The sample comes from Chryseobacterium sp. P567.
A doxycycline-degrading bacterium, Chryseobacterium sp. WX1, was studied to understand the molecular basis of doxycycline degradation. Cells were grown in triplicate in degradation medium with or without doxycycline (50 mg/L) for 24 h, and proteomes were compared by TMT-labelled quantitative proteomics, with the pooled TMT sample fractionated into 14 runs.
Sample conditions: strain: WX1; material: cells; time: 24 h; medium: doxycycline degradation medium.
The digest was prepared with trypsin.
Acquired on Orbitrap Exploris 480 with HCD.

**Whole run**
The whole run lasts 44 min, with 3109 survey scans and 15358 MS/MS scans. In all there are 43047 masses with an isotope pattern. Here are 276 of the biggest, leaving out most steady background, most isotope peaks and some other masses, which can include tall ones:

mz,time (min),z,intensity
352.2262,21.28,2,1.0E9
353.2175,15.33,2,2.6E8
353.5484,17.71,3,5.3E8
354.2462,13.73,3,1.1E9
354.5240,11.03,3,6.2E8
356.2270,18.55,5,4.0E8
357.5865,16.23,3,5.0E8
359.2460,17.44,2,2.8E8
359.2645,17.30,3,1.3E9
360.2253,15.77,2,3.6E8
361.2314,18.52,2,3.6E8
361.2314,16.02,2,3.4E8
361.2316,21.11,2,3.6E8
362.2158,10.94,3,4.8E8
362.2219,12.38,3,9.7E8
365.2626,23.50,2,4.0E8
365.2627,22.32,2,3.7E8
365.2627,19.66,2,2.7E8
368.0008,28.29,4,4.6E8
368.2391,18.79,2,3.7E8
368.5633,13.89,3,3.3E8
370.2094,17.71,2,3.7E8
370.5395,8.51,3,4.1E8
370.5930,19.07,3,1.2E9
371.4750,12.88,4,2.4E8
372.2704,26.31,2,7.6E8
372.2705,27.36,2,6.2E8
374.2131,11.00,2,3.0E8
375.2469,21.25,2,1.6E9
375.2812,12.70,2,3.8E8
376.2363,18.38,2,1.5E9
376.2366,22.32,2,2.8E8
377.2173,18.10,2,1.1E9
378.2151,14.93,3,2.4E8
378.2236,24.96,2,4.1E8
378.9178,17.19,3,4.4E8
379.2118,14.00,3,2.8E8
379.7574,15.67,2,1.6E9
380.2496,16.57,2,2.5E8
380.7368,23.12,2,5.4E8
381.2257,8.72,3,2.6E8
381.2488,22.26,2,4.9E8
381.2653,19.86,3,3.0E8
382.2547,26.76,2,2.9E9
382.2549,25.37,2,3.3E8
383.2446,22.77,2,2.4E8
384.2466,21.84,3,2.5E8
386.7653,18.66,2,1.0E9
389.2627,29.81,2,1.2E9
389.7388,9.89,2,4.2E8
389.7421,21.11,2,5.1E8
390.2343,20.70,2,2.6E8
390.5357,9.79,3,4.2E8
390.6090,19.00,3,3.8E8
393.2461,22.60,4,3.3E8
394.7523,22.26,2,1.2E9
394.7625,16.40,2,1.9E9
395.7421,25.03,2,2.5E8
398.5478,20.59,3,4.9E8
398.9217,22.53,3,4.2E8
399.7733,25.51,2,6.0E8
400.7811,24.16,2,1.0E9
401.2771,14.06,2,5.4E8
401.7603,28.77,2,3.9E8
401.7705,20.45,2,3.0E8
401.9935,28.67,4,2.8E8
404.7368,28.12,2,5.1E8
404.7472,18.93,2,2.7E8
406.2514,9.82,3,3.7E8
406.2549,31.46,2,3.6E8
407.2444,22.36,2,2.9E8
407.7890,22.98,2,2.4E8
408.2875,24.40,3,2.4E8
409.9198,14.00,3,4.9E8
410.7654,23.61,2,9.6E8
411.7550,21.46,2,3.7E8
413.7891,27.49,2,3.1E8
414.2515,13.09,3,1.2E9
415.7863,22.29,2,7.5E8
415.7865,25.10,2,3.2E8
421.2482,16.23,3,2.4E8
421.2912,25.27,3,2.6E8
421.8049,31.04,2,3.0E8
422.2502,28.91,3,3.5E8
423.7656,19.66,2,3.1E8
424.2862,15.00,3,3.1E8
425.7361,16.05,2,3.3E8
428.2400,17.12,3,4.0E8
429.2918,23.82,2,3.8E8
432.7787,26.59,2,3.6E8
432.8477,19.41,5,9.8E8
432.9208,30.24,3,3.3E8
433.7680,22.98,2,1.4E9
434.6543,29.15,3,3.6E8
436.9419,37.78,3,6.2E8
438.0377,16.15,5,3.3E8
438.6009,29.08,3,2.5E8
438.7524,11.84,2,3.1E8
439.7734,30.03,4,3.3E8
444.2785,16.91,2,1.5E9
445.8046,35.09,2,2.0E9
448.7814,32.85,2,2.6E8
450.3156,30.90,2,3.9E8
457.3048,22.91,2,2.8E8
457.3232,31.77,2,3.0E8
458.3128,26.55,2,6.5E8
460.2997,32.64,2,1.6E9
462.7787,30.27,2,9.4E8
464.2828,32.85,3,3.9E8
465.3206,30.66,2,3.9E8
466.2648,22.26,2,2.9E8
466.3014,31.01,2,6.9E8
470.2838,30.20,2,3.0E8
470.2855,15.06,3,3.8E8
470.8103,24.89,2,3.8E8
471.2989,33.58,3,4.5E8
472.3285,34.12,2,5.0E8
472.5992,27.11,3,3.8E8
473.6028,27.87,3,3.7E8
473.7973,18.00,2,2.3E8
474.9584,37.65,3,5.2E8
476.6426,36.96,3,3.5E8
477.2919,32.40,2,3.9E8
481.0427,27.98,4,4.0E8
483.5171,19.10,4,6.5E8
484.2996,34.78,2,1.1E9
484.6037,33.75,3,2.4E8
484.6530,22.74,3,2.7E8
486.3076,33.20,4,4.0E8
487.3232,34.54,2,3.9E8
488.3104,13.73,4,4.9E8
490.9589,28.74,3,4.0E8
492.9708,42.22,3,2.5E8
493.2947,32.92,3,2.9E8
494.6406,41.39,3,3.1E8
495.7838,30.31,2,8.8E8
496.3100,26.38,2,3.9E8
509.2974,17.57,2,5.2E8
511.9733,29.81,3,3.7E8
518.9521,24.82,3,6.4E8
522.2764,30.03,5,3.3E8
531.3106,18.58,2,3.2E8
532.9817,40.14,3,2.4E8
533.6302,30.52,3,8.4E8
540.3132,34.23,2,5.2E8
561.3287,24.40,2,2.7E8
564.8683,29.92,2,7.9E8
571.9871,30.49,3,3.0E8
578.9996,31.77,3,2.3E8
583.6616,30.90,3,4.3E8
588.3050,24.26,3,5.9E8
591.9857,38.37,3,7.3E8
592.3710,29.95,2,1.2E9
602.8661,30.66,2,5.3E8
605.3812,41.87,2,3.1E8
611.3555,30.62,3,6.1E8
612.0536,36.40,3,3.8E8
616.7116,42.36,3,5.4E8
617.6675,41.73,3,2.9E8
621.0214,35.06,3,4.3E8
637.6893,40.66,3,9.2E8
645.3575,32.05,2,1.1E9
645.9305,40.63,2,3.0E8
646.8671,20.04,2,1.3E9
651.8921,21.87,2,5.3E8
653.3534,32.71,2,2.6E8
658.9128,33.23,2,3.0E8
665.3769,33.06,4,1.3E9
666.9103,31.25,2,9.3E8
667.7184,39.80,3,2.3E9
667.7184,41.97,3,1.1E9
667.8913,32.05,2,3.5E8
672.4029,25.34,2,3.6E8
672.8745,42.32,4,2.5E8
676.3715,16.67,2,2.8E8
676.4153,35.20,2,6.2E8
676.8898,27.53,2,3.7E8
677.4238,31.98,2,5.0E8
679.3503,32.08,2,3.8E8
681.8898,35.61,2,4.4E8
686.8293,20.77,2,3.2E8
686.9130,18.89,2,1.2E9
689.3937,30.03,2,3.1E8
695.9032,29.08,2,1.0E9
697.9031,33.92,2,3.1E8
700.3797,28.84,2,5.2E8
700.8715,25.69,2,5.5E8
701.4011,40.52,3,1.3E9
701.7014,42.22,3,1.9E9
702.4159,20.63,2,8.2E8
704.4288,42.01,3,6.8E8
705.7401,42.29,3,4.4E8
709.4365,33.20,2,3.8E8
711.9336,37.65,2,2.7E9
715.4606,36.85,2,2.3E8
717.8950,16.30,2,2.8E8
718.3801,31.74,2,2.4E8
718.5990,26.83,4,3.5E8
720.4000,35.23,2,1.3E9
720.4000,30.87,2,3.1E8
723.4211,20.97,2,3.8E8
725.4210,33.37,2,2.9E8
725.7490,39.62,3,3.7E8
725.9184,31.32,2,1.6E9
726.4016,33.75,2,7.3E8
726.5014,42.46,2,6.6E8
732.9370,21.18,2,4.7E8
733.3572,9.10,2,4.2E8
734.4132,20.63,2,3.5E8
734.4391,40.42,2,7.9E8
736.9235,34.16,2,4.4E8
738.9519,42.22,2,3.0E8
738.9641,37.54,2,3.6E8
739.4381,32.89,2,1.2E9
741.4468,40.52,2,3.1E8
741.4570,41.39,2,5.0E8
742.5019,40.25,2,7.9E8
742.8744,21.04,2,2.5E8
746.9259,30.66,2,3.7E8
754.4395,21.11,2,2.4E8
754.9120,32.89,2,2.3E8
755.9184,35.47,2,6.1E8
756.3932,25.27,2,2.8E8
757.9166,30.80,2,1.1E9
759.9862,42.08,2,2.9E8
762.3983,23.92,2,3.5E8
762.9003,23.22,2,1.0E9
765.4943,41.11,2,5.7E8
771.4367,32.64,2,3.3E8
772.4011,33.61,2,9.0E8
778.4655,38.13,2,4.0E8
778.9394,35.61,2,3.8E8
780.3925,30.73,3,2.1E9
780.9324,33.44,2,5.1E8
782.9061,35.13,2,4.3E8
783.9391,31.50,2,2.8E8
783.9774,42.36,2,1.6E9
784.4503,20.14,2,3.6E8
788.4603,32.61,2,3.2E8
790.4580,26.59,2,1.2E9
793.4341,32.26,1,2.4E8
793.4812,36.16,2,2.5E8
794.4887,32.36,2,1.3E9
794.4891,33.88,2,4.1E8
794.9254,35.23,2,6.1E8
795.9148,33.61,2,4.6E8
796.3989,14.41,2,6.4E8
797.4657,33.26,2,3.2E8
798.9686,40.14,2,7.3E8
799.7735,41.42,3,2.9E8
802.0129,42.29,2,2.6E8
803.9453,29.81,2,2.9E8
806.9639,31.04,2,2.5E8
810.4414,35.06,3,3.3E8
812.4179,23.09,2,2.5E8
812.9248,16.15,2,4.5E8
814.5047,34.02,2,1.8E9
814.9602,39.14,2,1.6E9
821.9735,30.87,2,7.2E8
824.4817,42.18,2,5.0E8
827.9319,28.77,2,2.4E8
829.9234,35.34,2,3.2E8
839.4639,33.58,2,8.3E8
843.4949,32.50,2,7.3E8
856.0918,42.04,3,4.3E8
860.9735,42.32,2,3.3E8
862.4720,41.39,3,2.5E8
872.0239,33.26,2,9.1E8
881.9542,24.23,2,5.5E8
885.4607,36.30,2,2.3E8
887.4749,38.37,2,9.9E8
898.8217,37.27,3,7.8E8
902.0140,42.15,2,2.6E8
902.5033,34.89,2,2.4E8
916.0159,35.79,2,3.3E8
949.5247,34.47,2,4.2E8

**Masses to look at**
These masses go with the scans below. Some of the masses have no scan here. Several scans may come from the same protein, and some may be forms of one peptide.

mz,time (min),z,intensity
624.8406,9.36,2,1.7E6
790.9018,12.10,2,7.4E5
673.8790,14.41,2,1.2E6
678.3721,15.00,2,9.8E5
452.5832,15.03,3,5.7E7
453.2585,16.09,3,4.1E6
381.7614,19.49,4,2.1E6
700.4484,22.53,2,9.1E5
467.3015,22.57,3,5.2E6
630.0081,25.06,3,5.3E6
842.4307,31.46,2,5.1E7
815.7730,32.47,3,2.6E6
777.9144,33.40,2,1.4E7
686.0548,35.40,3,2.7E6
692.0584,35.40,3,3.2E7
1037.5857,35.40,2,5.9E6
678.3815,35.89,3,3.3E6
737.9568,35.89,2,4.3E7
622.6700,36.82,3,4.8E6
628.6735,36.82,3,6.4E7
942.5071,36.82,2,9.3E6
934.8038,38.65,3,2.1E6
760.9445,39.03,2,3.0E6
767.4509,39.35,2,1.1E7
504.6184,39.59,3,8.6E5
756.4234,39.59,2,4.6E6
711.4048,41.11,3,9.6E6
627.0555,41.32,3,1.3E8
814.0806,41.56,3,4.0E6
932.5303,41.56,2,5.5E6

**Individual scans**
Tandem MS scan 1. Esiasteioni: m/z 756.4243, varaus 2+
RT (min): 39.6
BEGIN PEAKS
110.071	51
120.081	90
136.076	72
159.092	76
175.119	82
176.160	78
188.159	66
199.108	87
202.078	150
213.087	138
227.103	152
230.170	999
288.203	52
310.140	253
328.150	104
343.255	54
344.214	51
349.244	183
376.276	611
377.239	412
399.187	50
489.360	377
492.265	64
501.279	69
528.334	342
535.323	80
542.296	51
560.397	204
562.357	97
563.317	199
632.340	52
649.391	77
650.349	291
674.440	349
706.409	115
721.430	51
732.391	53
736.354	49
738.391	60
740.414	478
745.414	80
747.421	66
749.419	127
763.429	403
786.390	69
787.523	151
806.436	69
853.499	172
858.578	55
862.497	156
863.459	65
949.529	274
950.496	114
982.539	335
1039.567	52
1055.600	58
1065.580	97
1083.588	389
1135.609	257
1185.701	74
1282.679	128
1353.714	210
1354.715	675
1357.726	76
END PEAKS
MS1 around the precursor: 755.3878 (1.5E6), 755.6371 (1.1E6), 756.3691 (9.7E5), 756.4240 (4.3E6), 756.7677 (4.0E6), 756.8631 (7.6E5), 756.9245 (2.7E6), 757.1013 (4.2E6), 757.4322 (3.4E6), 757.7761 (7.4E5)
Proposed peptide: (tmt)-FWSVGGSWK(tmt) - 99%
Protein: TonB-dependent receptor (EU348_17185, A0A411DR24, Chryseobacterium indologenes)
Annotated peaks:
376.28,y1 +K(tmt)
562.36,y2 +W
649.39,y3 +S
706.41,y4 +G
763.43,y5 +G
862.50,y6 +V
949.53,y7 +S
1135.61,y8 +W
377.24,b1 +(tmt)-F
563.32,b2 +W
650.35,b3 +S
749.42,b4 +V
806.44,b5 +G
863.46,b6 +G
950.50,b7 +S
745.41,y5-H2O
632.34,b3-H2O
349.24,a1
535.32,a2
747.42,precursor-H2O++
120.08,immonium F
159.09,immonium W
230.17,intact tag

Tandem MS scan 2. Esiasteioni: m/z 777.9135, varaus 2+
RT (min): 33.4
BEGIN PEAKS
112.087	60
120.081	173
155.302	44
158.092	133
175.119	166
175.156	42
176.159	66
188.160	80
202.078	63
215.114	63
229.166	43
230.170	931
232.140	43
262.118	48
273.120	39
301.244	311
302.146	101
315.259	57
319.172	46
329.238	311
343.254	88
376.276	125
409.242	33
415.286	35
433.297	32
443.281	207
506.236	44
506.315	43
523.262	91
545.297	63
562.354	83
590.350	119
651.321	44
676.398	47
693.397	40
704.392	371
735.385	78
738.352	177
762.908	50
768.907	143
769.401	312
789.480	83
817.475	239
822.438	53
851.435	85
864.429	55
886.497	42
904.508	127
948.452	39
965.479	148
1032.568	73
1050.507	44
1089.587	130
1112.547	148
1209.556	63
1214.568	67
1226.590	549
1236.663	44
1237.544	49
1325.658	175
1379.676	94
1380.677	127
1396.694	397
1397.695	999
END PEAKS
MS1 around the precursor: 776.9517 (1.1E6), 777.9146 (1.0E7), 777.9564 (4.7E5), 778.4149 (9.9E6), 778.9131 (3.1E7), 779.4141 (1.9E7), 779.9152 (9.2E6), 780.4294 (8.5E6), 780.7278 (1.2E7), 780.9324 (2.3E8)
Proposed peptide: (tmt)-VNFNISQGFSGR - 99%
Protein: TonB-dependent receptor (EU348_17185, A0A411DR24, Chryseobacterium indologenes)
Annotated peaks:
175.12,y1 +R
232.14,y2 +G
319.17,y3 +S
523.26,y5 +GF
651.32,y6 +Q
738.35,y7 +S
851.44,y8 +I
965.48,y9 +N
1112.55,y10 +F
1226.59,y11 +N
329.24,b1 +(tmt)-V
443.28,b2 +N
590.35,b3 +F
704.39,b4 +N
817.48,b5 +I
904.51,b6 +S
1032.57,b7 +Q
1089.59,b8 +G
1236.66,b9 +F
158.09,y1-NH3
215.11,y2-NH3
302.15,y3-NH3
506.24,y5-NH3
948.45,y9-NH3
1209.56,y11-NH3
886.50,b6-H2O
301.24,a1
415.29,a2
562.35,a3
676.40,a4
789.48,a5
768.91,precursor-H2O++
769.40,precursor-NH3++
262.12,int. NF
273.12,int. SQG
112.09,immonium R-NH3
120.08,immonium F
230.17,intact tag

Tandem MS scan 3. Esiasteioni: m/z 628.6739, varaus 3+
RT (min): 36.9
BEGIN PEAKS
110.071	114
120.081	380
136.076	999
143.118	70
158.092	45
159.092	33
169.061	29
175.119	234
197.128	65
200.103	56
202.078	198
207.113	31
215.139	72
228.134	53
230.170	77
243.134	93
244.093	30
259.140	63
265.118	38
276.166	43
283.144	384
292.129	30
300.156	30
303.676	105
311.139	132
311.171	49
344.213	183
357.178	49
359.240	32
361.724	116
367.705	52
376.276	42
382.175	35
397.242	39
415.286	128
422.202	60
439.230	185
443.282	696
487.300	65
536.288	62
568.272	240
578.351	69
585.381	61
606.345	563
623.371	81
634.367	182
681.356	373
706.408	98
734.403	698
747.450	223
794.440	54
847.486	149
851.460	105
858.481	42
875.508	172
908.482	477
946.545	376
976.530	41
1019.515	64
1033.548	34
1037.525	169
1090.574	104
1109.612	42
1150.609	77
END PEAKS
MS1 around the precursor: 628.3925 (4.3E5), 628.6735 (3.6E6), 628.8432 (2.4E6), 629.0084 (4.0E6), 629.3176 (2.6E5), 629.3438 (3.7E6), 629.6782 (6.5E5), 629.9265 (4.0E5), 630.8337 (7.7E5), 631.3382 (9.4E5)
Proposed peptide: (tmt)-NVYQLEGGIIEYTR - 99%
Protein: tRNA uridine(34) hydroxylase (trhO, A0A411DNT2, Chryseobacterium indologenes)
Annotated peaks:
175.12,y1 +R
276.17,y2 +T
439.23,y3 +Y
568.27,y4 +E
681.36,y5 +I
794.44,y6 +I
851.46,y7 +G
908.48,y8 +G
1037.53,y9 +E
1150.61,y10 +L
344.21,b1 +(tmt)-N
443.28,b2 +V
606.35,b3 +Y
734.40,b4 +Q
847.49,b5 +L
976.53,b6 +E
1033.55,b7 +G
1090.57,b8 +G
158.09,y1-NH3
259.14,y2-NH3
422.20,y3-NH3
1019.52,y9-H2O
415.29,a2
578.35,a3
706.41,a4
215.14,int. LE-CO
228.13,int. GGI
243.13,int. LE
244.09,int. EGG
265.12,int. YT
292.13,int. YQ
300.16,int. LEG
357.18,int. LEGG
136.08,immonium Y
230.17,intact tag

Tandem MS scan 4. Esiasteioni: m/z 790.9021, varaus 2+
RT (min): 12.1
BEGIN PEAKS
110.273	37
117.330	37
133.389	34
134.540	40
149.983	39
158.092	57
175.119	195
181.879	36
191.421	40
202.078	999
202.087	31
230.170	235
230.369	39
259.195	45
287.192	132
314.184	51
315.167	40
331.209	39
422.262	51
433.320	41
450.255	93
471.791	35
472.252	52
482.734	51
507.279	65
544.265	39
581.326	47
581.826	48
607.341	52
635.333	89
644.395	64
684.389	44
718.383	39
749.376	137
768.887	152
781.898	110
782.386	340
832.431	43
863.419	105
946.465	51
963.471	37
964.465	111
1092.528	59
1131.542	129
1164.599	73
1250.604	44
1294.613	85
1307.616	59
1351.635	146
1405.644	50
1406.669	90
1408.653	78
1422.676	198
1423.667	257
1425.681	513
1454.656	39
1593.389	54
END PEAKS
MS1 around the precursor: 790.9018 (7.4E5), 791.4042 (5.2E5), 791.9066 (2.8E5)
Proposed peptide: (tmt)-GYGQNNTQGTGVR - 99%
Protein: DUF3078 domain-containing protein (EU348_18310, A0A411DRM3, Chryseobacterium indologenes)
Annotated peaks:
175.12,y1 +R
331.21,y3 +GV
718.38,y7
832.43,y8 +N
946.47,y9 +N
1131.54,y11 +GQ
1294.61,y12 +Y
287.19,b1 +(tmt)-G
450.26,b2 +Y
507.28,b3 +G
635.33,b4 +Q
749.38,b5 +N
863.42,b6 +N
964.47,b7 +T
1092.53,b8 +Q
1250.60,b10 +GT
1307.62,b11 +G
1406.67,b12 +V
158.09,y1-NH3
314.18,y3-NH3
472.25,y5-NH3
259.20,a1
422.26,a2
607.34,a4
781.90,precursor-H2O++
782.39,precursor-NH3++
315.17,int. GTGV
230.17,intact tag

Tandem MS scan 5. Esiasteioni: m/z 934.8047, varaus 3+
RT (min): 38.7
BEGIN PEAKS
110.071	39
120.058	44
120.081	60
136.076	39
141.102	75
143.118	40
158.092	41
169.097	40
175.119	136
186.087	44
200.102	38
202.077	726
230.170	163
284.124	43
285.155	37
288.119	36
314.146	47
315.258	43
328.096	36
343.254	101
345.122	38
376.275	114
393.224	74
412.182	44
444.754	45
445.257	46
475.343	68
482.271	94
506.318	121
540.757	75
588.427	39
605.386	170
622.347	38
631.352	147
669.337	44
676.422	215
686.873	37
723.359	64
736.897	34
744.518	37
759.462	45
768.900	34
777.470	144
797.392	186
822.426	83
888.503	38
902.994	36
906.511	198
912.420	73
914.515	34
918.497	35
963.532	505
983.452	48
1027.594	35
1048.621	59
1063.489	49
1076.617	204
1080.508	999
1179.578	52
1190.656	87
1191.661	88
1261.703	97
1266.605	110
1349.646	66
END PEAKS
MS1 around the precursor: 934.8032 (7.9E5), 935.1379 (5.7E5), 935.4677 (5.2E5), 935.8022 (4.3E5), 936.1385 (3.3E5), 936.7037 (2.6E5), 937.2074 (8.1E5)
Proposed peptide: (tmt)-IYVATEGINAQM(ox)SVPADQFEAFR - 99%
Protein: tRNA uridine(34) hydroxylase (trhO, A0A411DNT2, Chryseobacterium indologenes)
Annotated peaks:
175.12,y1 +R
393.22,y3 +AF
669.34,y5 +FE
797.39,y6 +Q
912.42,y7 +D
983.45,y8 +A
1080.51,y9 +P
540.76,y9++
1179.58,y10 +V
1266.61,y11 +S
343.25,b1 +(tmt)-I
506.32,b2 +Y
605.39,b3 +V
676.42,b4 +A
777.47,b5 +T
906.51,b6 +E
963.53,b7 +G
1076.62,b8 +I
1190.66,b9 +N
1261.70,b10 +A
158.09,y1-NH3
1063.49,y9-NH3
1349.65,y12-CH4SO
759.46,b5-H2O
888.50,b6-H2O
315.26,a1
1048.62,a8
141.10,int. PA-CO
169.10,int. PA
186.09,int. NA
200.10,int. AQ
284.12,int. PAD
285.16,int. GIN
288.12,int. TEG
314.15,int. NAQ
412.18,int. PADQ
120.08,immonium F
136.08,immonium Y
230.17,intact tag
1191.66,b9 isotope

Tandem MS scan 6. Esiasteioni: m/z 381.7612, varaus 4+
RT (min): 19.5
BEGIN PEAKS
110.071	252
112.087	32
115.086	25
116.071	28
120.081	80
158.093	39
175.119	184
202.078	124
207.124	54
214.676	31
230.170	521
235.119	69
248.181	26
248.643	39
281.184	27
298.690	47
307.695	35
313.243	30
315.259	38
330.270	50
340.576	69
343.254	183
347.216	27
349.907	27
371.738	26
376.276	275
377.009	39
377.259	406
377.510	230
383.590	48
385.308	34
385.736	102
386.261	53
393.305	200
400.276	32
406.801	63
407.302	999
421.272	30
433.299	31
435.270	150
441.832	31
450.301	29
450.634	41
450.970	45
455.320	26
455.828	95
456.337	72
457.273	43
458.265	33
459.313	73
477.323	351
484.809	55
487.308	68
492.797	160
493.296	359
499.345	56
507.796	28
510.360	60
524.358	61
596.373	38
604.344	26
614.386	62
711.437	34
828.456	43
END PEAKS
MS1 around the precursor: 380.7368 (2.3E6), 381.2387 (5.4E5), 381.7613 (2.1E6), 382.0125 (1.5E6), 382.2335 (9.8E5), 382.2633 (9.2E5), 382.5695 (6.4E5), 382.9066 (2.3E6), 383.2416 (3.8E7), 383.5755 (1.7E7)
Proposed peptide: (tmt)-LIK(tmt)PHTK(tmt) - 99%
Protein: O-methyltransferase (EU348_01865, A0A411DHW4, Chryseobacterium indologenes)
Annotated peaks:
376.28,y1 +K(tmt)
477.32,y2 +T
614.39,y3 +H
307.70,y3++
711.44,y4 +P
343.25,b1 +(tmt)-L
456.34,b2 +I
407.30,b3++ +K(tmt)
455.83,b4++ +P
524.36,b5++ +H
349.91,b5+++
383.59,b6+++ +T
459.31,y2-H2O
596.37,y3-H2O
298.69,y3-H2O++
347.22,y4-H2O++
315.26,a1
377.26,precursor-H2O++++
207.12,int. PH-CO
235.12,int. PH
455.32,int. K(tmt)P
110.07,immonium H
230.17,intact tag
377.51,precursor-H2O++++ isotope

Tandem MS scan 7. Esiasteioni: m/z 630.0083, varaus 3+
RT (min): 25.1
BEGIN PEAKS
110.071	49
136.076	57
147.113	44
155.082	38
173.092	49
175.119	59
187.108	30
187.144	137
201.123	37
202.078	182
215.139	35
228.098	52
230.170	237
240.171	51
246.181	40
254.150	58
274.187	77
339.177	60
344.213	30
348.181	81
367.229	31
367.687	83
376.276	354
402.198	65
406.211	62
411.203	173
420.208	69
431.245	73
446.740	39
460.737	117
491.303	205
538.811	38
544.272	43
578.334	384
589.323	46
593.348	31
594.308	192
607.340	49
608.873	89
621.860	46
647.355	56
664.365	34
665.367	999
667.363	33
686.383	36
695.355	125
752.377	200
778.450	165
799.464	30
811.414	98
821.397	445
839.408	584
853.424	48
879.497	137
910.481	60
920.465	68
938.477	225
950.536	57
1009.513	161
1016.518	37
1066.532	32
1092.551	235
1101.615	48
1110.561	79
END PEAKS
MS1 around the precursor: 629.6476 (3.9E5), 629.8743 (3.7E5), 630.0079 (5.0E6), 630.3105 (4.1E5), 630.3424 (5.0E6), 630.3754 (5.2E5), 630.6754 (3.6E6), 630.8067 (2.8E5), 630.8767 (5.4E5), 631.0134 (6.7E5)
Proposed peptide: (tmt)-NSYTGSVATISSDK(tmt) - 99%
Protein: TonB-dependent receptor (EU348_17185, A0A411DR24, Chryseobacterium indologenes)
Annotated peaks:
376.28,y1 +K(tmt)
491.30,y2 +D
578.33,y3 +S
665.37,y4 +S
778.45,y5 +I
879.50,y6 +T
950.54,y7 +A
344.21,b1 +(tmt)-N
431.25,b2 +S
594.31,b3 +Y
695.36,b4 +T
752.38,b5 +G
839.41,b6 +S
938.48,b7 +V
1009.51,b8 +A
1110.56,b9 +T
647.36,y4-H2O
821.40,b6-H2O
920.47,b7-H2O
1092.55,b9-H2O
667.36,a4
811.41,a6
910.48,a7
155.08,int. AT-H2O
173.09,int. AT
187.11,int. SV
187.14,int. TI-CO
201.12,int. IS
215.14,int. TI
136.08,immonium Y
230.17,intact tag

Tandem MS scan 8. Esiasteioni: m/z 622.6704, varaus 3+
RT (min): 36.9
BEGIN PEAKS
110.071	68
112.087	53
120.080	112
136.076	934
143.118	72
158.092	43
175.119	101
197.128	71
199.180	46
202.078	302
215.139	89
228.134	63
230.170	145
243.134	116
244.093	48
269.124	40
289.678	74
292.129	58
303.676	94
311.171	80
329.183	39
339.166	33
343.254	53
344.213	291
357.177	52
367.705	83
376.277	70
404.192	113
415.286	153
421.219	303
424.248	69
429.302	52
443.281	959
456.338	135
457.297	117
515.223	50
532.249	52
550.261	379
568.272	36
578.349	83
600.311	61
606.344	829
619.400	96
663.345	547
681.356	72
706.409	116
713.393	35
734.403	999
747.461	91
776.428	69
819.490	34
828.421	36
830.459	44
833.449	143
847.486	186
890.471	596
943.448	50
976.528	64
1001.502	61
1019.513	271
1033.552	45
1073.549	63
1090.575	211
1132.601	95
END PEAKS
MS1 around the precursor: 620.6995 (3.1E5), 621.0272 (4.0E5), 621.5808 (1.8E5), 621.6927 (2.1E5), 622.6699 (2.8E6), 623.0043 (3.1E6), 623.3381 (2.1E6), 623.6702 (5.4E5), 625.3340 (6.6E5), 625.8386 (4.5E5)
Proposed peptide: unidentified

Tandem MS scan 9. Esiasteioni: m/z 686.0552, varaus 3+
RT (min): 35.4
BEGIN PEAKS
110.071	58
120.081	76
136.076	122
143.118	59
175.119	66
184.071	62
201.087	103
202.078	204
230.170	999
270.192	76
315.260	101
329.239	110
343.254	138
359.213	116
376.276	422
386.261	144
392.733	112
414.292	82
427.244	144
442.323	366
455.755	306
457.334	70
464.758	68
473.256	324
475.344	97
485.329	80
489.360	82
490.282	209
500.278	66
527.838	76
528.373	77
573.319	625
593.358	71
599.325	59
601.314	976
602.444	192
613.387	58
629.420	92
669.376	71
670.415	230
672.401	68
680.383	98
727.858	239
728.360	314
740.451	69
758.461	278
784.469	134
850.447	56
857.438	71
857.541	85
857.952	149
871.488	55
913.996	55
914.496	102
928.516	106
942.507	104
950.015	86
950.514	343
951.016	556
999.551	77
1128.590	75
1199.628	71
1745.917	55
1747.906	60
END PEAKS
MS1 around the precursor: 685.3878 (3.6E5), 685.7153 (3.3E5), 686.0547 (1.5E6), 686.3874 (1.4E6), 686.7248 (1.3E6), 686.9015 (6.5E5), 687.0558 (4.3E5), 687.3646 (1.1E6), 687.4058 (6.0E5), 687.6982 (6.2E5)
Proposed peptide: (tmt)-VLPMNSGAEAVET(-h2o)AVK(tmt) - 65%; else other - 35%
Protein: ornithine aminotransferase (rocD, A0AAD0YWK2, Chryseobacterium indologenes), if the peptide is right
Annotated peaks:
376.28,y1 +K(tmt)
475.34,y2 +V
629.42,y4 +T(-h2o)A
758.46,y5 +E
329.24,b1 +(tmt)-V
442.32,b2 +L
670.42,b4 +PM
784.47,b5 +N
871.49,b6 +S
928.52,b7 +G
999.55,b8 +A
1128.59,b9 +E
1199.63,b10 +A
457.33,y2-H2O
528.37,y3-H2O
740.45,y5-H2O
680.38,precursor-NH3+++
230.17,intact tag

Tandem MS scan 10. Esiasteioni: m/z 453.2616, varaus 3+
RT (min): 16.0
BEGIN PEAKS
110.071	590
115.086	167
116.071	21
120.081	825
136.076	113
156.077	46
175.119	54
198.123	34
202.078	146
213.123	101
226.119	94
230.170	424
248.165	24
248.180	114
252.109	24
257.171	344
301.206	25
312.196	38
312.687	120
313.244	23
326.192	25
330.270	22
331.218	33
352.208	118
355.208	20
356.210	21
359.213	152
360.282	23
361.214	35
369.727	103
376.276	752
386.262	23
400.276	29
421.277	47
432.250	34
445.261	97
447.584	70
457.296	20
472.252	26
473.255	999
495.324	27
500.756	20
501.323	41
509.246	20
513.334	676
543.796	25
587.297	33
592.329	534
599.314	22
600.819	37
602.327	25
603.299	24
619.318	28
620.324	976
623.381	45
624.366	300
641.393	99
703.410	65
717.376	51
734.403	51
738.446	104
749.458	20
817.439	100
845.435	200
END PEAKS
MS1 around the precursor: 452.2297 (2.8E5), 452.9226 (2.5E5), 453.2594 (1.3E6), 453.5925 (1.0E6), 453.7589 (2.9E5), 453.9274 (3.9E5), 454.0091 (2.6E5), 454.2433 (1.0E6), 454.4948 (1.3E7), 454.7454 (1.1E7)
Proposed peptide: (tmt)-ENFPQHK(tmt) - 90%
Protein: 3-deoxy-D-manno-octulosonic acid transferase (EU348_01885, A0A411DHY1, Chryseobacterium indologenes)
Annotated peaks:
376.28,y1 +K(tmt)
513.33,y2 +H
257.17,y2++
641.39,y3 +Q
738.45,y4 +P
369.73,y4++
359.21,b1 +(tmt)-E
473.26,b2 +N
620.32,b3 +F
717.38,b4 +P
845.44,b5 +Q
495.32,y2-H2O
623.38,y3-H2O
624.37,y3-NH3
312.69,y3-NH3++
361.21,y4-NH3++
603.30,b3-NH3
331.22,a1
445.26,a2
592.33,a3
817.44,a5
447.58,precursor-NH3+++
198.12,int. PQ-CO
226.12,int. PQ
110.07,immonium H
120.08,immonium F
230.17,intact tag

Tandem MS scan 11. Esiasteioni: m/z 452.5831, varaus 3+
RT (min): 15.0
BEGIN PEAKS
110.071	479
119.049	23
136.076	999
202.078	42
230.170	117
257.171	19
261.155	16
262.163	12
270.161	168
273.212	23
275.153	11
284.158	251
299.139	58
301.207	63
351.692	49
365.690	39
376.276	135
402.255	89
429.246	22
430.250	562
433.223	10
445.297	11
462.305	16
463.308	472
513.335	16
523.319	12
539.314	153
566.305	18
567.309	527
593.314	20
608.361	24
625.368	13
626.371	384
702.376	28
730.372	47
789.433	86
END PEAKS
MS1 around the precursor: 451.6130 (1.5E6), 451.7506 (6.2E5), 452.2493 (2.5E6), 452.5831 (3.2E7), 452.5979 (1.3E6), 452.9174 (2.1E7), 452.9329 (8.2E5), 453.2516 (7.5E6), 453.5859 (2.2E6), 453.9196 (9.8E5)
Proposed peptide: (tmt)-AEHYYSK(tmt) - 99%
Protein: tRNA uridine(34) hydroxylase (trhO, A0A411DNT2, Chryseobacterium indologenes)
Annotated peaks:
376.28,y1 +K(tmt)
463.31,y2 +S
626.37,y3 +Y
789.43,y4 +Y
301.21,b1 +(tmt)-A
430.25,b2 +E
567.31,b3 +H
284.16,b3++
730.37,b4 +Y
365.69,b4++
445.30,y2-H2O
608.36,y3-H2O
275.15,b3-H2O++
273.21,a1
402.26,a2
539.31,a3
702.38,a4
110.07,immonium H
136.08,immonium Y
230.17,intact tag

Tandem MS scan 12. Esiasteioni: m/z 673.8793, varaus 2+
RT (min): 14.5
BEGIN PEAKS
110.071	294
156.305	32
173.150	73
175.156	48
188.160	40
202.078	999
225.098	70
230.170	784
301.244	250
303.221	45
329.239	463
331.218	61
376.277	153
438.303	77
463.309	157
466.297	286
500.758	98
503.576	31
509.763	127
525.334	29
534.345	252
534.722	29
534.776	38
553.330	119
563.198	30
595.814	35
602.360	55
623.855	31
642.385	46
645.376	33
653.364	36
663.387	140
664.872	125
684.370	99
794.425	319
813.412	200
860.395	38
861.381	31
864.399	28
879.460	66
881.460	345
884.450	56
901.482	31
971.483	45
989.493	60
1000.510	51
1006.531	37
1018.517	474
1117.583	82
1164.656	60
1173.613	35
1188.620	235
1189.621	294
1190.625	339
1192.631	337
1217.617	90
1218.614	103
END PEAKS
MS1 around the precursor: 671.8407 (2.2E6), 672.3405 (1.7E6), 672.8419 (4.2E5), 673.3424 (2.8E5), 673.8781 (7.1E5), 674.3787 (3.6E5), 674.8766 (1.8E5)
Proposed peptide: (tmt)-VHSMEASK(tmt) - 99%
Protein: Adenylosuccinate lyase (EU348_03110, A0A411DIM8, Chryseobacterium indologenes)
Annotated peaks:
376.28,y1 +K(tmt)
463.31,y2 +S
534.35,y3 +A
663.39,y4 +E
794.43,y5 +M
881.46,y6 +S
1018.52,y7 +H
509.76,y7++
329.24,b1 +(tmt)-V
466.30,b2 +H
553.33,b3 +S
684.37,b4 +M
813.41,b5 +E
884.45,b6 +A
971.48,b7 +S
645.38,y4-H2O
1000.51,y7-H2O
500.76,y7-H2O++
301.24,a1
438.30,a2
525.33,a3
664.87,precursor-H2O++
225.10,int. HS
110.07,immonium H
230.17,intact tag

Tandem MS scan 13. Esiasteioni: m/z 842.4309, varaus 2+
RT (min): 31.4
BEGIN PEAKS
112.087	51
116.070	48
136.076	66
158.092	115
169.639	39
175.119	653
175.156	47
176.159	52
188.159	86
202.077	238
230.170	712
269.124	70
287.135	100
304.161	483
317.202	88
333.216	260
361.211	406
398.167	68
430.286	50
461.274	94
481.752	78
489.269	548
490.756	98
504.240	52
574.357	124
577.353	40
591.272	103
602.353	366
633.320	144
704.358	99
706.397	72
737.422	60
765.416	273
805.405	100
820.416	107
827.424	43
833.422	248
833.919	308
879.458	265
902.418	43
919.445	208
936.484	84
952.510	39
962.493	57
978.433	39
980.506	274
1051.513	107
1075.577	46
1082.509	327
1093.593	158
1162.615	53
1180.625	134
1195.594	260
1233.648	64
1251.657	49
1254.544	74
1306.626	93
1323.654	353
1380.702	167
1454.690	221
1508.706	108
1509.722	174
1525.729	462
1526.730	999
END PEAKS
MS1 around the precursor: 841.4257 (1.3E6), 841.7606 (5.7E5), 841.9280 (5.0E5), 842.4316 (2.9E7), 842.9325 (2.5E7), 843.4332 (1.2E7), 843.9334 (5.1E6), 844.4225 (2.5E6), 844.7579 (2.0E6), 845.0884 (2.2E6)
Proposed peptide: (tmt)-MQLYNTLSAEER - 99%
Protein: tRNA uridine(34) hydroxylase (trhO, A0A411DNT2, Chryseobacterium indologenes)
Annotated peaks:
175.12,y1 +R
304.16,y2 +E
504.24,y4 +AE
591.27,y5 +S
704.36,y6 +L
805.41,y7 +T
919.45,y8 +N
1082.51,y9 +Y
1195.59,y10 +L
1323.65,y11 +Q
361.21,b1 +(tmt)-M
489.27,b2 +Q
602.35,b3 +L
765.42,b4 +Y
879.46,b5 +N
980.51,b6 +T
1093.59,b7 +L
1180.63,b8 +S
1251.66,b9 +A
1380.70,b10 +E
158.09,y1-NH3
287.14,y2-NH3
902.42,y8-NH3
1306.63,y11-NH3
962.49,b6-H2O
1075.58,b7-H2O
1162.62,b8-H2O
1233.65,b9-H2O
333.22,a1
461.27,a2
574.36,a3
737.42,a4
952.51,a6
833.42,precursor-H2O++
833.92,precursor-NH3++
112.09,immonium R-NH3
136.08,immonium Y
230.17,intact tag

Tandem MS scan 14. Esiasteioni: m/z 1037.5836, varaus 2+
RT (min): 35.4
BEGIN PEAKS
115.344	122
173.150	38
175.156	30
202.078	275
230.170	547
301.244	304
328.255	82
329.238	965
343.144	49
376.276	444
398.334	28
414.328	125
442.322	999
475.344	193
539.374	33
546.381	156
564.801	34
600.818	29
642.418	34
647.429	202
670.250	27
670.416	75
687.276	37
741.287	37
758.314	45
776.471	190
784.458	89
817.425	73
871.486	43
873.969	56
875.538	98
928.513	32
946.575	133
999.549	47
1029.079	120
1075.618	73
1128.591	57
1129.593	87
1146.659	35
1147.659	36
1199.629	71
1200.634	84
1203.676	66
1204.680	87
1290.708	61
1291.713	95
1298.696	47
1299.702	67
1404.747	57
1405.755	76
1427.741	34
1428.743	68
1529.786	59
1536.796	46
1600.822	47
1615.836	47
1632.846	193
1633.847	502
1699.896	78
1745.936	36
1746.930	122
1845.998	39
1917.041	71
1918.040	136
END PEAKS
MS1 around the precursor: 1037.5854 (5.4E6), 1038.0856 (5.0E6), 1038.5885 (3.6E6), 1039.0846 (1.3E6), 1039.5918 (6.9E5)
Proposed peptide: (tmt)-VLPMNSGAEAVETAVK(tmt) - 99%
Protein: ornithine aminotransferase (rocD, A0AAD0YWK2, Chryseobacterium indologenes)
Annotated peaks:
376.28,y1 +K(tmt)
475.34,y2 +V
546.38,y3 +A
647.43,y4 +T
776.47,y5 +E
875.54,y6 +V
946.58,y7 +A
1075.62,y8 +E
1146.66,y9 +A
1203.68,y10 +G
1290.71,y11 +S
1404.75,y12 +N
1632.85,y14 +PM
1745.94,y15 +L
329.24,b1 +(tmt)-V
442.32,b2 +L
539.37,b3 +P
670.42,b4 +M
784.46,b5 +N
871.49,b6 +S
928.51,b7 +G
999.55,b8 +A
1128.59,b9 +E
1199.63,b10 +A
1298.70,b11 +V
1427.74,b12 +E
301.24,a1
414.33,a2
642.42,a4
1029.08,precursor-NH3++
343.14,int. PMN
230.17,intact tag
1147.66,y9 isotope
1200.63,b10 isotope
1204.68,y10 isotope
1291.71,y11 isotope
1299.70,b11 isotope
1405.76,y12 isotope

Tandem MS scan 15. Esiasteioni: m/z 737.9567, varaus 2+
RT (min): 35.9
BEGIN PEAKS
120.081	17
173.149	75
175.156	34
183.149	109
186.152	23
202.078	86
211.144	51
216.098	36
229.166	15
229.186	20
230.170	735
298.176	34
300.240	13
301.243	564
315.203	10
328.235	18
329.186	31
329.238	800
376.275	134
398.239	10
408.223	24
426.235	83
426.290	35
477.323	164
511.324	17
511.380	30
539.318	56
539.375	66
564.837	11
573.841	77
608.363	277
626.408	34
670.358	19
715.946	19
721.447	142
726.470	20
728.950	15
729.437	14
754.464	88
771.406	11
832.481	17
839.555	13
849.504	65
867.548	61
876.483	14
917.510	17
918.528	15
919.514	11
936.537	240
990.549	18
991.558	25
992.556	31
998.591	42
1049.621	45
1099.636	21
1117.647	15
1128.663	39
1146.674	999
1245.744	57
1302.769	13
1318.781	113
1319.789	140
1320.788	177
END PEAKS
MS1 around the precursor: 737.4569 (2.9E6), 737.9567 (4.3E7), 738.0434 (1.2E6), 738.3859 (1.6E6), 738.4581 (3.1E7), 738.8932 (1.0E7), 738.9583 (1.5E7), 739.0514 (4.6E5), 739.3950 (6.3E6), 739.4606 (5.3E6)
Proposed peptide: (tmt)-VPISQIMTK(tmt) - 99%
Protein: CBS domain-containing protein (EU348_01205, A0A411DHM5, Chryseobacterium indologenes)
Annotated peaks:
376.28,y1 +K(tmt)
477.32,y2 +T
608.36,y3 +M
721.45,y4 +I
849.50,y5 +Q
936.54,y6 +S
1049.62,y7 +I
1146.67,y8 +P
573.84,y8++
329.24,b1 +(tmt)-V
426.29,b2 +P
539.38,b3 +I
626.41,b4 +S
754.46,b5 +Q
867.55,b6 +I
998.59,b7 +M
1099.64,b8 +T
832.48,y5-NH3
918.53,y6-H2O
919.51,y6-NH3
1128.66,y8-H2O
564.84,y8-H2O++
301.24,a1
511.38,a3
726.47,a5
839.56,a6
728.95,precursor-H2O++
729.44,precursor-NH3++
183.15,int. PI-CO
211.14,int. PI
216.10,int. SQ
298.18,int. PIS
426.24,int. PISQ
539.32,int. PISQI
670.36,int. PISQIM
230.17,intact tag

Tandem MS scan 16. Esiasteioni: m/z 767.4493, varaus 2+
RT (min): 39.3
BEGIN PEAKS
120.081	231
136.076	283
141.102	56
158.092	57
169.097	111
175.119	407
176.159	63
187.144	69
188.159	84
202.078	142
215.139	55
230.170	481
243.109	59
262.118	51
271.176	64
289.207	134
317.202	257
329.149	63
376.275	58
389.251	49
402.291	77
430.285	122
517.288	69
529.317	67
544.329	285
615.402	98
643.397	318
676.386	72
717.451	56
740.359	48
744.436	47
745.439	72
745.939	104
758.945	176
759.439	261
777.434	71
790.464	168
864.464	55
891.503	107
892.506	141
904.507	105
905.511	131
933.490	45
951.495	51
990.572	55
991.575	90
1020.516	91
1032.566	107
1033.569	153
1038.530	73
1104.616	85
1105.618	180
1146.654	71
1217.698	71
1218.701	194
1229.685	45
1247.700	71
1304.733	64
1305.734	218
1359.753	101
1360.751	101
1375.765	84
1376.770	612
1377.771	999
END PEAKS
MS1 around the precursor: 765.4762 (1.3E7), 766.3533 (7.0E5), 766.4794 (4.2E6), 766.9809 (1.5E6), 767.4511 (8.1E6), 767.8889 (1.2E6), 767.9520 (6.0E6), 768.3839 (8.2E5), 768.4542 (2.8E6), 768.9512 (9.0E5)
Proposed peptide: (tmt)-SLNVFNQLTLR - 99%
Protein: TonB-dependent receptor (EU348_17185, A0A411DR24, Chryseobacterium indologenes)
Annotated peaks:
175.12,y1 +R
389.25,y3 +TL
744.44,y6 +NQL
891.50,y7 +F
990.57,y8 +V
1104.62,y9 +N
1217.70,y10 +L
317.20,b1 +(tmt)-S
430.29,b2 +L
544.33,b3 +N
643.40,b4 +V
790.46,b5 +F
904.51,b6 +N
1032.57,b7 +Q
158.09,y1-NH3
271.18,y2-NH3
289.21,a1
402.29,a2
615.40,a4
120.08,immonium F
230.17,intact tag

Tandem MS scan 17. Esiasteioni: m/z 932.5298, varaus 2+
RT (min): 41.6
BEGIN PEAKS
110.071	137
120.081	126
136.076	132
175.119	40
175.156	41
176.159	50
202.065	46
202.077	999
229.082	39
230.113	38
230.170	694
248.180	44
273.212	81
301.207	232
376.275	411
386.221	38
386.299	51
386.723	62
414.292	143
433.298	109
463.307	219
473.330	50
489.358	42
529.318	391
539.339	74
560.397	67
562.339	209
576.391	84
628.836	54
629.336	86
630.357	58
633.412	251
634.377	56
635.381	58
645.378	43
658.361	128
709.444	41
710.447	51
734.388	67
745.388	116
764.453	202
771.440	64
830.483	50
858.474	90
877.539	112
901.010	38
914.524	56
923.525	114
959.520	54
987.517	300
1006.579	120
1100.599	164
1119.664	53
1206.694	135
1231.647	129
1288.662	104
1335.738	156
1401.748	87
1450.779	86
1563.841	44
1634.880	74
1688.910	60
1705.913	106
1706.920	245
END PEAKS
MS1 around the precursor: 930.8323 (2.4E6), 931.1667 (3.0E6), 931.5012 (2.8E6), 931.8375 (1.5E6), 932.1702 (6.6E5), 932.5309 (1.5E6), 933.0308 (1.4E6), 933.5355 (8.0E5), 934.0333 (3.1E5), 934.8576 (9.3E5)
Proposed peptide: (tmt)-AIDESLEIMGLSK(tmt) - 99%
Protein: ABC transporter ATP-binding protein (EU348_12840, A0A411DNS0, Chryseobacterium indologenes)
Annotated peaks:
376.28,y1 +K(tmt)
463.31,y2 +S
576.39,y3 +L
633.41,y4 +G
764.45,y5 +M
877.54,y6 +I
1006.58,y7 +E
1119.66,y8 +L
1206.69,y9 +S
1335.74,y10 +E
1563.84,y12 +ID
301.21,b1 +(tmt)-A
414.29,b2 +I
529.32,b3 +D
658.36,b4 +E
745.39,b5 +S
858.47,b6 +L
987.52,b7 +E
1100.60,b8 +I
1231.65,b9 +M
1288.66,b10 +G
1401.75,b11 +L
273.21,a1
386.30,a2
830.48,a6
959.52,a7
923.53,precursor-H2O++
230.17,intact tag

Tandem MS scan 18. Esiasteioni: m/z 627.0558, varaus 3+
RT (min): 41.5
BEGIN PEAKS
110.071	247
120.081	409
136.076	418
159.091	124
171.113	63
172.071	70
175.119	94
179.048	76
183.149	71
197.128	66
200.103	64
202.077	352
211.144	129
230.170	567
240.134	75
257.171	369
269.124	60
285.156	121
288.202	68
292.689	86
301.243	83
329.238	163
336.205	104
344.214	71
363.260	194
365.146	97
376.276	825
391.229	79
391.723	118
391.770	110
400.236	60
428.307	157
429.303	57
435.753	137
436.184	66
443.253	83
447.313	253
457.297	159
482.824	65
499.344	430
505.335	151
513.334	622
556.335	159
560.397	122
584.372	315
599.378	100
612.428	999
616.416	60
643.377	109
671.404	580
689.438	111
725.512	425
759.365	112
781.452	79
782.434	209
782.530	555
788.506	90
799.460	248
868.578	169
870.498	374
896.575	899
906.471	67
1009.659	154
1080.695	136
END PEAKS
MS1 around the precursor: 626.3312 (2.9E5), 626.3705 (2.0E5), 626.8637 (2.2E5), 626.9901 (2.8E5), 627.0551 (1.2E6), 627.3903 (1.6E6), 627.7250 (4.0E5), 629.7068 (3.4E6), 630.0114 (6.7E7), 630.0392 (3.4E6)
Proposed peptide: (tmt)-VVALLGNIAQSAHK(tmt) - 99%
Protein: Adenylosuccinate lyase (EU348_03110, A0A411DIM8, Chryseobacterium indologenes)
Annotated peaks:
376.28,y1 +K(tmt)
513.33,y2 +H
257.17,y2++
584.37,y3 +A
292.69,y3++
671.40,y4 +S
336.21,y4++
799.46,y5 +Q
400.24,y5++
870.50,y6 +A
435.75,y6++
329.24,b1 +(tmt)-V
428.31,b2 +V
499.34,b3 +A
612.43,b4 +L
725.51,b5 +L
782.53,b6 +G
896.58,b7 +N
1009.66,b8 +I
1080.70,b9 +A
781.45,y5-H2O
782.43,y5-NH3
391.23,y5-H2O++
391.72,y5-NH3++
301.24,a1
868.58,a7
171.11,int. VA
172.07,int. GN
200.10,int. AQ
285.16,int. LGN
110.07,immonium H
230.17,intact tag

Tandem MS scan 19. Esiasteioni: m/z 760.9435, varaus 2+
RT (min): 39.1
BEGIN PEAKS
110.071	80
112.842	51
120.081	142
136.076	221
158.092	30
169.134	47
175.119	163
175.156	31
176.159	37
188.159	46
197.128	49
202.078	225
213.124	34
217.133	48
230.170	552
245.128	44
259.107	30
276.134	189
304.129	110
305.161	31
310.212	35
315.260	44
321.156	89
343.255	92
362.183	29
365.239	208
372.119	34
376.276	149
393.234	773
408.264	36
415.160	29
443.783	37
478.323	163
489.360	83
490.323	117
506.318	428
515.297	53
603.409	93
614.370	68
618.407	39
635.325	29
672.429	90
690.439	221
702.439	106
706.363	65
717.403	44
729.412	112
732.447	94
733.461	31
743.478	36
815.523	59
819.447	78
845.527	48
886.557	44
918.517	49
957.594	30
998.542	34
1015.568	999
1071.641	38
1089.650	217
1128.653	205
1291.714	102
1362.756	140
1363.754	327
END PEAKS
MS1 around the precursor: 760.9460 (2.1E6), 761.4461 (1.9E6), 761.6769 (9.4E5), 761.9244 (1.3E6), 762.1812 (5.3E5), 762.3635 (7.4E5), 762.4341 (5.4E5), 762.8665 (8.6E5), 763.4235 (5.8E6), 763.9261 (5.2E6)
Proposed peptide: (tmt)-YIPVLAANAGFR - 99%
Protein: Glycosyl transferase family 2 (AOB46_12805, A0A0N1KSG3, Chryseobacterium indologenes)
Annotated peaks:
175.12,y1 +R
635.33,y6
706.36,y7 +A
819.45,y8 +L
918.52,y9 +V
1015.57,y10 +P
1128.65,y11 +I
393.23,b1 +(tmt)-Y
506.32,b2 +I
702.44,b4 +PV
815.52,b5 +L
886.56,b6 +A
957.59,b7 +A
1071.64,b8 +N
158.09,y1-NH3
305.16,y2-NH3
362.18,y3-NH3
998.54,y10-NH3
365.24,a1
478.32,a2
169.13,int. PV-CO
197.13,int. PV
276.13,int. AGF
310.21,int. IPV
120.08,immonium F
136.08,immonium Y
230.17,intact tag

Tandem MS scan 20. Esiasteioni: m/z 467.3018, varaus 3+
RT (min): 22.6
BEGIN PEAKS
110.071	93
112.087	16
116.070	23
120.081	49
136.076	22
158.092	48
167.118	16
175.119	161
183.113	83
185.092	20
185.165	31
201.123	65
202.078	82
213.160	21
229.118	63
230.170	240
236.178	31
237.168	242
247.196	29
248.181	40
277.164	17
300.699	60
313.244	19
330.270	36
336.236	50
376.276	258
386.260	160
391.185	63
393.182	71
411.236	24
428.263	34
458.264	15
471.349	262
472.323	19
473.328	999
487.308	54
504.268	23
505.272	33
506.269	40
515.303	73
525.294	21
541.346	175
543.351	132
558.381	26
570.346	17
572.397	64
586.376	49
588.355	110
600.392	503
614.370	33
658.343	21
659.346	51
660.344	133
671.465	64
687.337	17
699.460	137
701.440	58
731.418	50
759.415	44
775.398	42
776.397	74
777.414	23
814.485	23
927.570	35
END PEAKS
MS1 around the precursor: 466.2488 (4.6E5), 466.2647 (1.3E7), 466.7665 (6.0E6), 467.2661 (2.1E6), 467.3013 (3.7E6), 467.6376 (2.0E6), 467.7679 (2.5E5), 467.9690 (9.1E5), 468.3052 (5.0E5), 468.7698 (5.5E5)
Proposed peptide: LK(tmt)EVLDPK(tmt) - 99%
Protein: Adenylosuccinate lyase (EU348_03110, A0A411DIM8, Chryseobacterium indologenes)
Annotated peaks:
376.28,y1 +K(tmt)
473.33,y2 +P
237.17,y2++
588.36,y3 +D
701.44,y4 +L
471.35,b2 +LK(tmt)
236.18,b2++
600.39,b3 +E
300.70,b3++
699.46,b4 +V
927.57,b6 +LD
570.35,y3-H2O
572.40,a3
671.47,a4
185.17,int. VL-CO
201.12,int. EV-CO
213.16,int. VL
229.12,int. EV
487.31,int. K(tmt)E
586.38,int. K(tmt)EV
230.17,intact tag

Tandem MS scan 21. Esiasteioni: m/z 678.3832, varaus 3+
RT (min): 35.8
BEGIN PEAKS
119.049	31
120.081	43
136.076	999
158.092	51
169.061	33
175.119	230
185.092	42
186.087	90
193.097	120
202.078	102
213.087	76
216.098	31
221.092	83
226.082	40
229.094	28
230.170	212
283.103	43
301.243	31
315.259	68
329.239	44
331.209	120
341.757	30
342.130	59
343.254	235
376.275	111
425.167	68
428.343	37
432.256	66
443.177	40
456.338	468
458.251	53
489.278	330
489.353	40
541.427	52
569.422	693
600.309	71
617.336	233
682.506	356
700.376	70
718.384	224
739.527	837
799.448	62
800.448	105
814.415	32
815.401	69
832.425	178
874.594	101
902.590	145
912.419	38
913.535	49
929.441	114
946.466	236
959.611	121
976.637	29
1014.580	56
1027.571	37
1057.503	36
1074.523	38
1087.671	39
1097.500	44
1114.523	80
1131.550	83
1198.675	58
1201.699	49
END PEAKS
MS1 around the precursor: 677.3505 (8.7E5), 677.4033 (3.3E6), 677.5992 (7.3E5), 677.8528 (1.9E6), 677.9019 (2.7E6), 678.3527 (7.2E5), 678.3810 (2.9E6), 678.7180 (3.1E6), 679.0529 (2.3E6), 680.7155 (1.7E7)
Relative to scan 4, this peptide measures about 452.34 Da heavier. Shared peaks include scan 4's y1, y3, y7, y8, y9 and y11. Shifted by that mass: that scan's b1 to 739.53 (b5 here), b2 to 902.59 (b6 here), b3 to 959.61 (b7 here), b4 to 1087.67 (b8 here).
Proposed peptide: (tmt)-IIILGYGQNNTQGTGVR - 99%
Protein: DUF3078 domain-containing protein (EU348_18310, A0A411DRM3, Chryseobacterium indologenes)
Annotated peaks:
175.12,y1 +R
331.21,y3 +GV
432.26,y4 +T
489.28,y5 +G
617.34,y6 +Q
718.38,y7 +T
832.43,y8 +N
946.47,y9 +N
1074.52,y10 +Q
1131.55,y11 +G
343.25,b1 +(tmt)-I
456.34,b2 +I
569.42,b3 +I
682.51,b4 +L
739.53,b5 +G
902.59,b6 +Y
959.61,b7 +G
1087.67,b8 +Q
158.09,y1-NH3
600.31,y6-NH3
700.38,y7-H2O
814.42,y8-H2O
815.40,y8-NH3
929.44,y9-NH3
1057.50,y10-NH3
1114.52,y11-NH3
315.26,a1
428.34,a2
541.43,a3
874.59,a6
186.09,int. GQ
193.10,int. GY-CO
216.10,int. NT
221.09,int. GY
229.09,int. NN
136.08,immonium Y
230.17,intact tag

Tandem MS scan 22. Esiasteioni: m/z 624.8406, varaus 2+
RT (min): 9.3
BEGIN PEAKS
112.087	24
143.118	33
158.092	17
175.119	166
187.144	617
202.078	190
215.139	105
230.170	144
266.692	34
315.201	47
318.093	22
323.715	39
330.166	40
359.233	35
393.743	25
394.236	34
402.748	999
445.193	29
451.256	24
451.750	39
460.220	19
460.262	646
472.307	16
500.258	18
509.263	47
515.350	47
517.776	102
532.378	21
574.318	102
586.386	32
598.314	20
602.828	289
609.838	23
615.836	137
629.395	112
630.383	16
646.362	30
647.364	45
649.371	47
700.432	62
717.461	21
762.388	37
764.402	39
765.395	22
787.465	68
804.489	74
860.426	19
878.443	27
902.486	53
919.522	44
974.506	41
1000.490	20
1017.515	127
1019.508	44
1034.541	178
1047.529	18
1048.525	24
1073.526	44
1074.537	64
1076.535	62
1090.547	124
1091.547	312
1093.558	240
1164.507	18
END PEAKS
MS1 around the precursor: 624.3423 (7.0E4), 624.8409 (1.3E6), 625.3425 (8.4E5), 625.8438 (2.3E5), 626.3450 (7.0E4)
Proposed peptide: TLDDSANK(tmt)R - 99%
Protein: Adenylosuccinate lyase (EU348_03110, A0A411DIM8, Chryseobacterium indologenes)
Annotated peaks:
175.12,y1 +R
532.38,y2 +K(tmt)
717.46,y4 +AN
359.23,y4++
804.49,y5 +S
402.75,y5++
919.52,y6 +D
460.26,y6++
1034.54,y7 +D
517.78,y7++
574.32,y8++ +L
215.14,b2 +TL
330.17,b3 +D
445.19,b4 +D
158.09,y1-NH3
515.35,y2-NH3
629.40,y3-NH3
700.43,y4-NH3
787.47,y5-NH3
393.74,y5-H2O++
394.24,y5-NH3++
902.49,y6-NH3
451.26,y6-H2O++
451.75,y6-NH3++
1017.52,y7-NH3
509.26,y7-NH3++
187.14,a2
615.84,precursor-H2O++
318.09,int. DDS
472.31,int. NK(tmt)
112.09,immonium R-NH3
230.17,intact tag

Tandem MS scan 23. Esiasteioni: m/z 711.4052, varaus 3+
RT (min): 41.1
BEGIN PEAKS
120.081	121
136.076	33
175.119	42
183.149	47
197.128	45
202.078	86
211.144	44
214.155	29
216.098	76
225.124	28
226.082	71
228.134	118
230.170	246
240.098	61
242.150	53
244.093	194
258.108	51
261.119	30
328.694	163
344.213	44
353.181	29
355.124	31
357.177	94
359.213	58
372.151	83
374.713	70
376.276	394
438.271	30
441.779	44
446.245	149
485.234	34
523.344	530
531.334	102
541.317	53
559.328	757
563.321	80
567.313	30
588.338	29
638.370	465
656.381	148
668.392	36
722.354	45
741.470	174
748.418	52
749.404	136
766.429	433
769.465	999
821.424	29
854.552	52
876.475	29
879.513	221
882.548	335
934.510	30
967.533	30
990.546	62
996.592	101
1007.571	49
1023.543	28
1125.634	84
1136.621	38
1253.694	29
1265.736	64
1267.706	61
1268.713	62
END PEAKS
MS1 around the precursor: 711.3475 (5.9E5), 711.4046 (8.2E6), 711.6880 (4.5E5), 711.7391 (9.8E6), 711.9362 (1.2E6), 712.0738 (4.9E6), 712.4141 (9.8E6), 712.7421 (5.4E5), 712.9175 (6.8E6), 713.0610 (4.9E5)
Proposed peptide: (tmt)-ESLPIINEQLQDFK(tmt) - 99%
Protein: tRNA uridine(34) hydroxylase (trhO, A0A411DNT2, Chryseobacterium indologenes)
Annotated peaks:
376.28,y1 +K(tmt)
523.34,y2 +F
638.37,y3 +D
766.43,y4 +Q
879.51,y5 +L
1007.57,y6 +Q
1136.62,y7 +E
359.21,b1 +(tmt)-E
446.25,b2 +S
559.33,b3 +L
656.38,b4 +P
769.47,b5 +I
882.55,b6 +I
996.59,b7 +N
1125.63,b8 +E
1253.69,b9 +Q
748.42,y4-H2O
749.40,y4-NH3
374.71,y4-H2O++
990.55,y6-NH3
541.32,b3-H2O
531.33,a3
741.47,a5
854.55,a6
183.15,int. LP-CO
211.14,int. LP
214.16,int. QL-CO
216.10,int. NE-CO
226.08,int. NE-H2O
228.13,int. IN
240.10,int. EQ-H2O
242.15,int. QL
244.09,int. NE
258.11,int. EQ
357.18,int. INE
372.15,int. NEQ
438.27,int. PIIN
485.23,int. INEQ
567.31,int. PIINE
120.08,immonium F
230.17,intact tag

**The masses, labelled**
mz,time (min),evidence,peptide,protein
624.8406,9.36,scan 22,TLDDSANK(tmt)R,Adenylosuccinate lyase (A0A411DIM8)
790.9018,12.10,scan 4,(tmt)-GYGQNNTQGTGVR,DUF3078 domain-containing protein (A0A411DRM3)
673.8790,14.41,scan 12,(tmt)-VHSMEASK(tmt),Adenylosuccinate lyase (A0A411DIM8)
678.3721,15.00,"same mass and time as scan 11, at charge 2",(tmt)-AEHYYSK(tmt),trhO
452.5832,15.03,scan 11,(tmt)-AEHYYSK(tmt),trhO
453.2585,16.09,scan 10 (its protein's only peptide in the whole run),(tmt)-ENFPQHK(tmt),3-deoxy-D-manno-octulosonic acid transferase (A0A411DHY1) (rests on one peptide)
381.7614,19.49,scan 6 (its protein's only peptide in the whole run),(tmt)-LIK(tmt)PHTK(tmt),O-methyltransferase (A0A411DHW4) (rests on one peptide)
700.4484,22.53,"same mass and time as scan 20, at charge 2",LK(tmt)EVLDPK(tmt),Adenylosuccinate lyase (A0A411DIM8)
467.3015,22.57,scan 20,LK(tmt)EVLDPK(tmt),Adenylosuccinate lyase (A0A411DIM8)
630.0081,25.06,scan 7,(tmt)-NSYTGSVATISSDK(tmt),TonB-dependent receptor (A0A411DR24)
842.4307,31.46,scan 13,(tmt)-MQLYNTLSAEER,trhO
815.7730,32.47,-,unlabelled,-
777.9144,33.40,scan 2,(tmt)-VNFNISQGFSGR,TonB-dependent receptor (A0A411DR24)
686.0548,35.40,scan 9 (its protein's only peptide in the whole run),(tmt)-VLPMNSGAEAVET(-h2o)AVK(tmt) (uncertain),"rocD, if the peptide is right (rests on one peptide)"
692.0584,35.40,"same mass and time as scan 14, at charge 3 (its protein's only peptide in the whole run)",(tmt)-VLPMNSGAEAVETAVK(tmt),rocD (rests on one peptide)
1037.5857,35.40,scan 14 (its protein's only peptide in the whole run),(tmt)-VLPMNSGAEAVETAVK(tmt),rocD (rests on one peptide)
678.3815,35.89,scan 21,(tmt)-IIILGYGQNNTQGTGVR,DUF3078 domain-containing protein (A0A411DRM3)
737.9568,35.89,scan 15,(tmt)-VPISQIMTK(tmt),CBS domain-containing protein (A0A411DHM5)
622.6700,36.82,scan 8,unlabelled,-
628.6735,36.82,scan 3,(tmt)-NVYQLEGGIIEYTR,trhO
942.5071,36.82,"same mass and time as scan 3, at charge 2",(tmt)-NVYQLEGGIIEYTR,trhO
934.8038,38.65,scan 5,(tmt)-IYVATEGINAQM(ox)SVPADQFEAFR,trhO
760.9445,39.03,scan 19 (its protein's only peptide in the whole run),(tmt)-YIPVLAANAGFR,Glycosyl transferase family 2 (A0A0N1KSG3) (rests on one peptide)
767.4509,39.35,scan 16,(tmt)-SLNVFNQLTLR,TonB-dependent receptor (A0A411DR24)
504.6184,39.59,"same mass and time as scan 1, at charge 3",(tmt)-FWSVGGSWK(tmt),TonB-dependent receptor (A0A411DR24)
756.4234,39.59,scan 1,(tmt)-FWSVGGSWK(tmt),TonB-dependent receptor (A0A411DR24)
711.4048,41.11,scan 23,(tmt)-ESLPIINEQLQDFK(tmt),trhO
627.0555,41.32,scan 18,(tmt)-VVALLGNIAQSAHK(tmt),Adenylosuccinate lyase (A0A411DIM8)
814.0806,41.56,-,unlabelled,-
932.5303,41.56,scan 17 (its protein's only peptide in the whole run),(tmt)-AIDESLEIMGLSK(tmt),ABC transporter ATP-binding protein (A0A411DNS0) (rests on one peptide)

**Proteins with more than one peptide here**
- Scans 1, 2, 7 and 16: 4 peptides of TonB-dependent receptor (EU348_17185, A0A411DR24, Chryseobacterium indologenes). These scans cover residues 57-70, 178-189, 579-587 and 596-606 of its 977 residues.
- Scans 3, 5, 11, 13 and 23: 5 peptides of tRNA uridine(34) hydroxylase (trhO, A0A411DNT2, Chryseobacterium indologenes). These scans cover residues 1-12, 57-79, 177-190, 219-232 and 374-380 of its 453 residues.
- Scans 4 and 21: 2 peptides of DUF3078 domain-containing protein (EU348_18310, A0A411DRM3, Chryseobacterium indologenes). These scans cover residues 82-98 of its 307 residues.
- Scans 12, 18, 20 and 22: 4 peptides of Adenylosuccinate lyase (EU348_03110, A0A411DIM8, Chryseobacterium indologenes). These scans cover residues 242-255, 321-329, 396-403 and 431-438 of its 475 residues.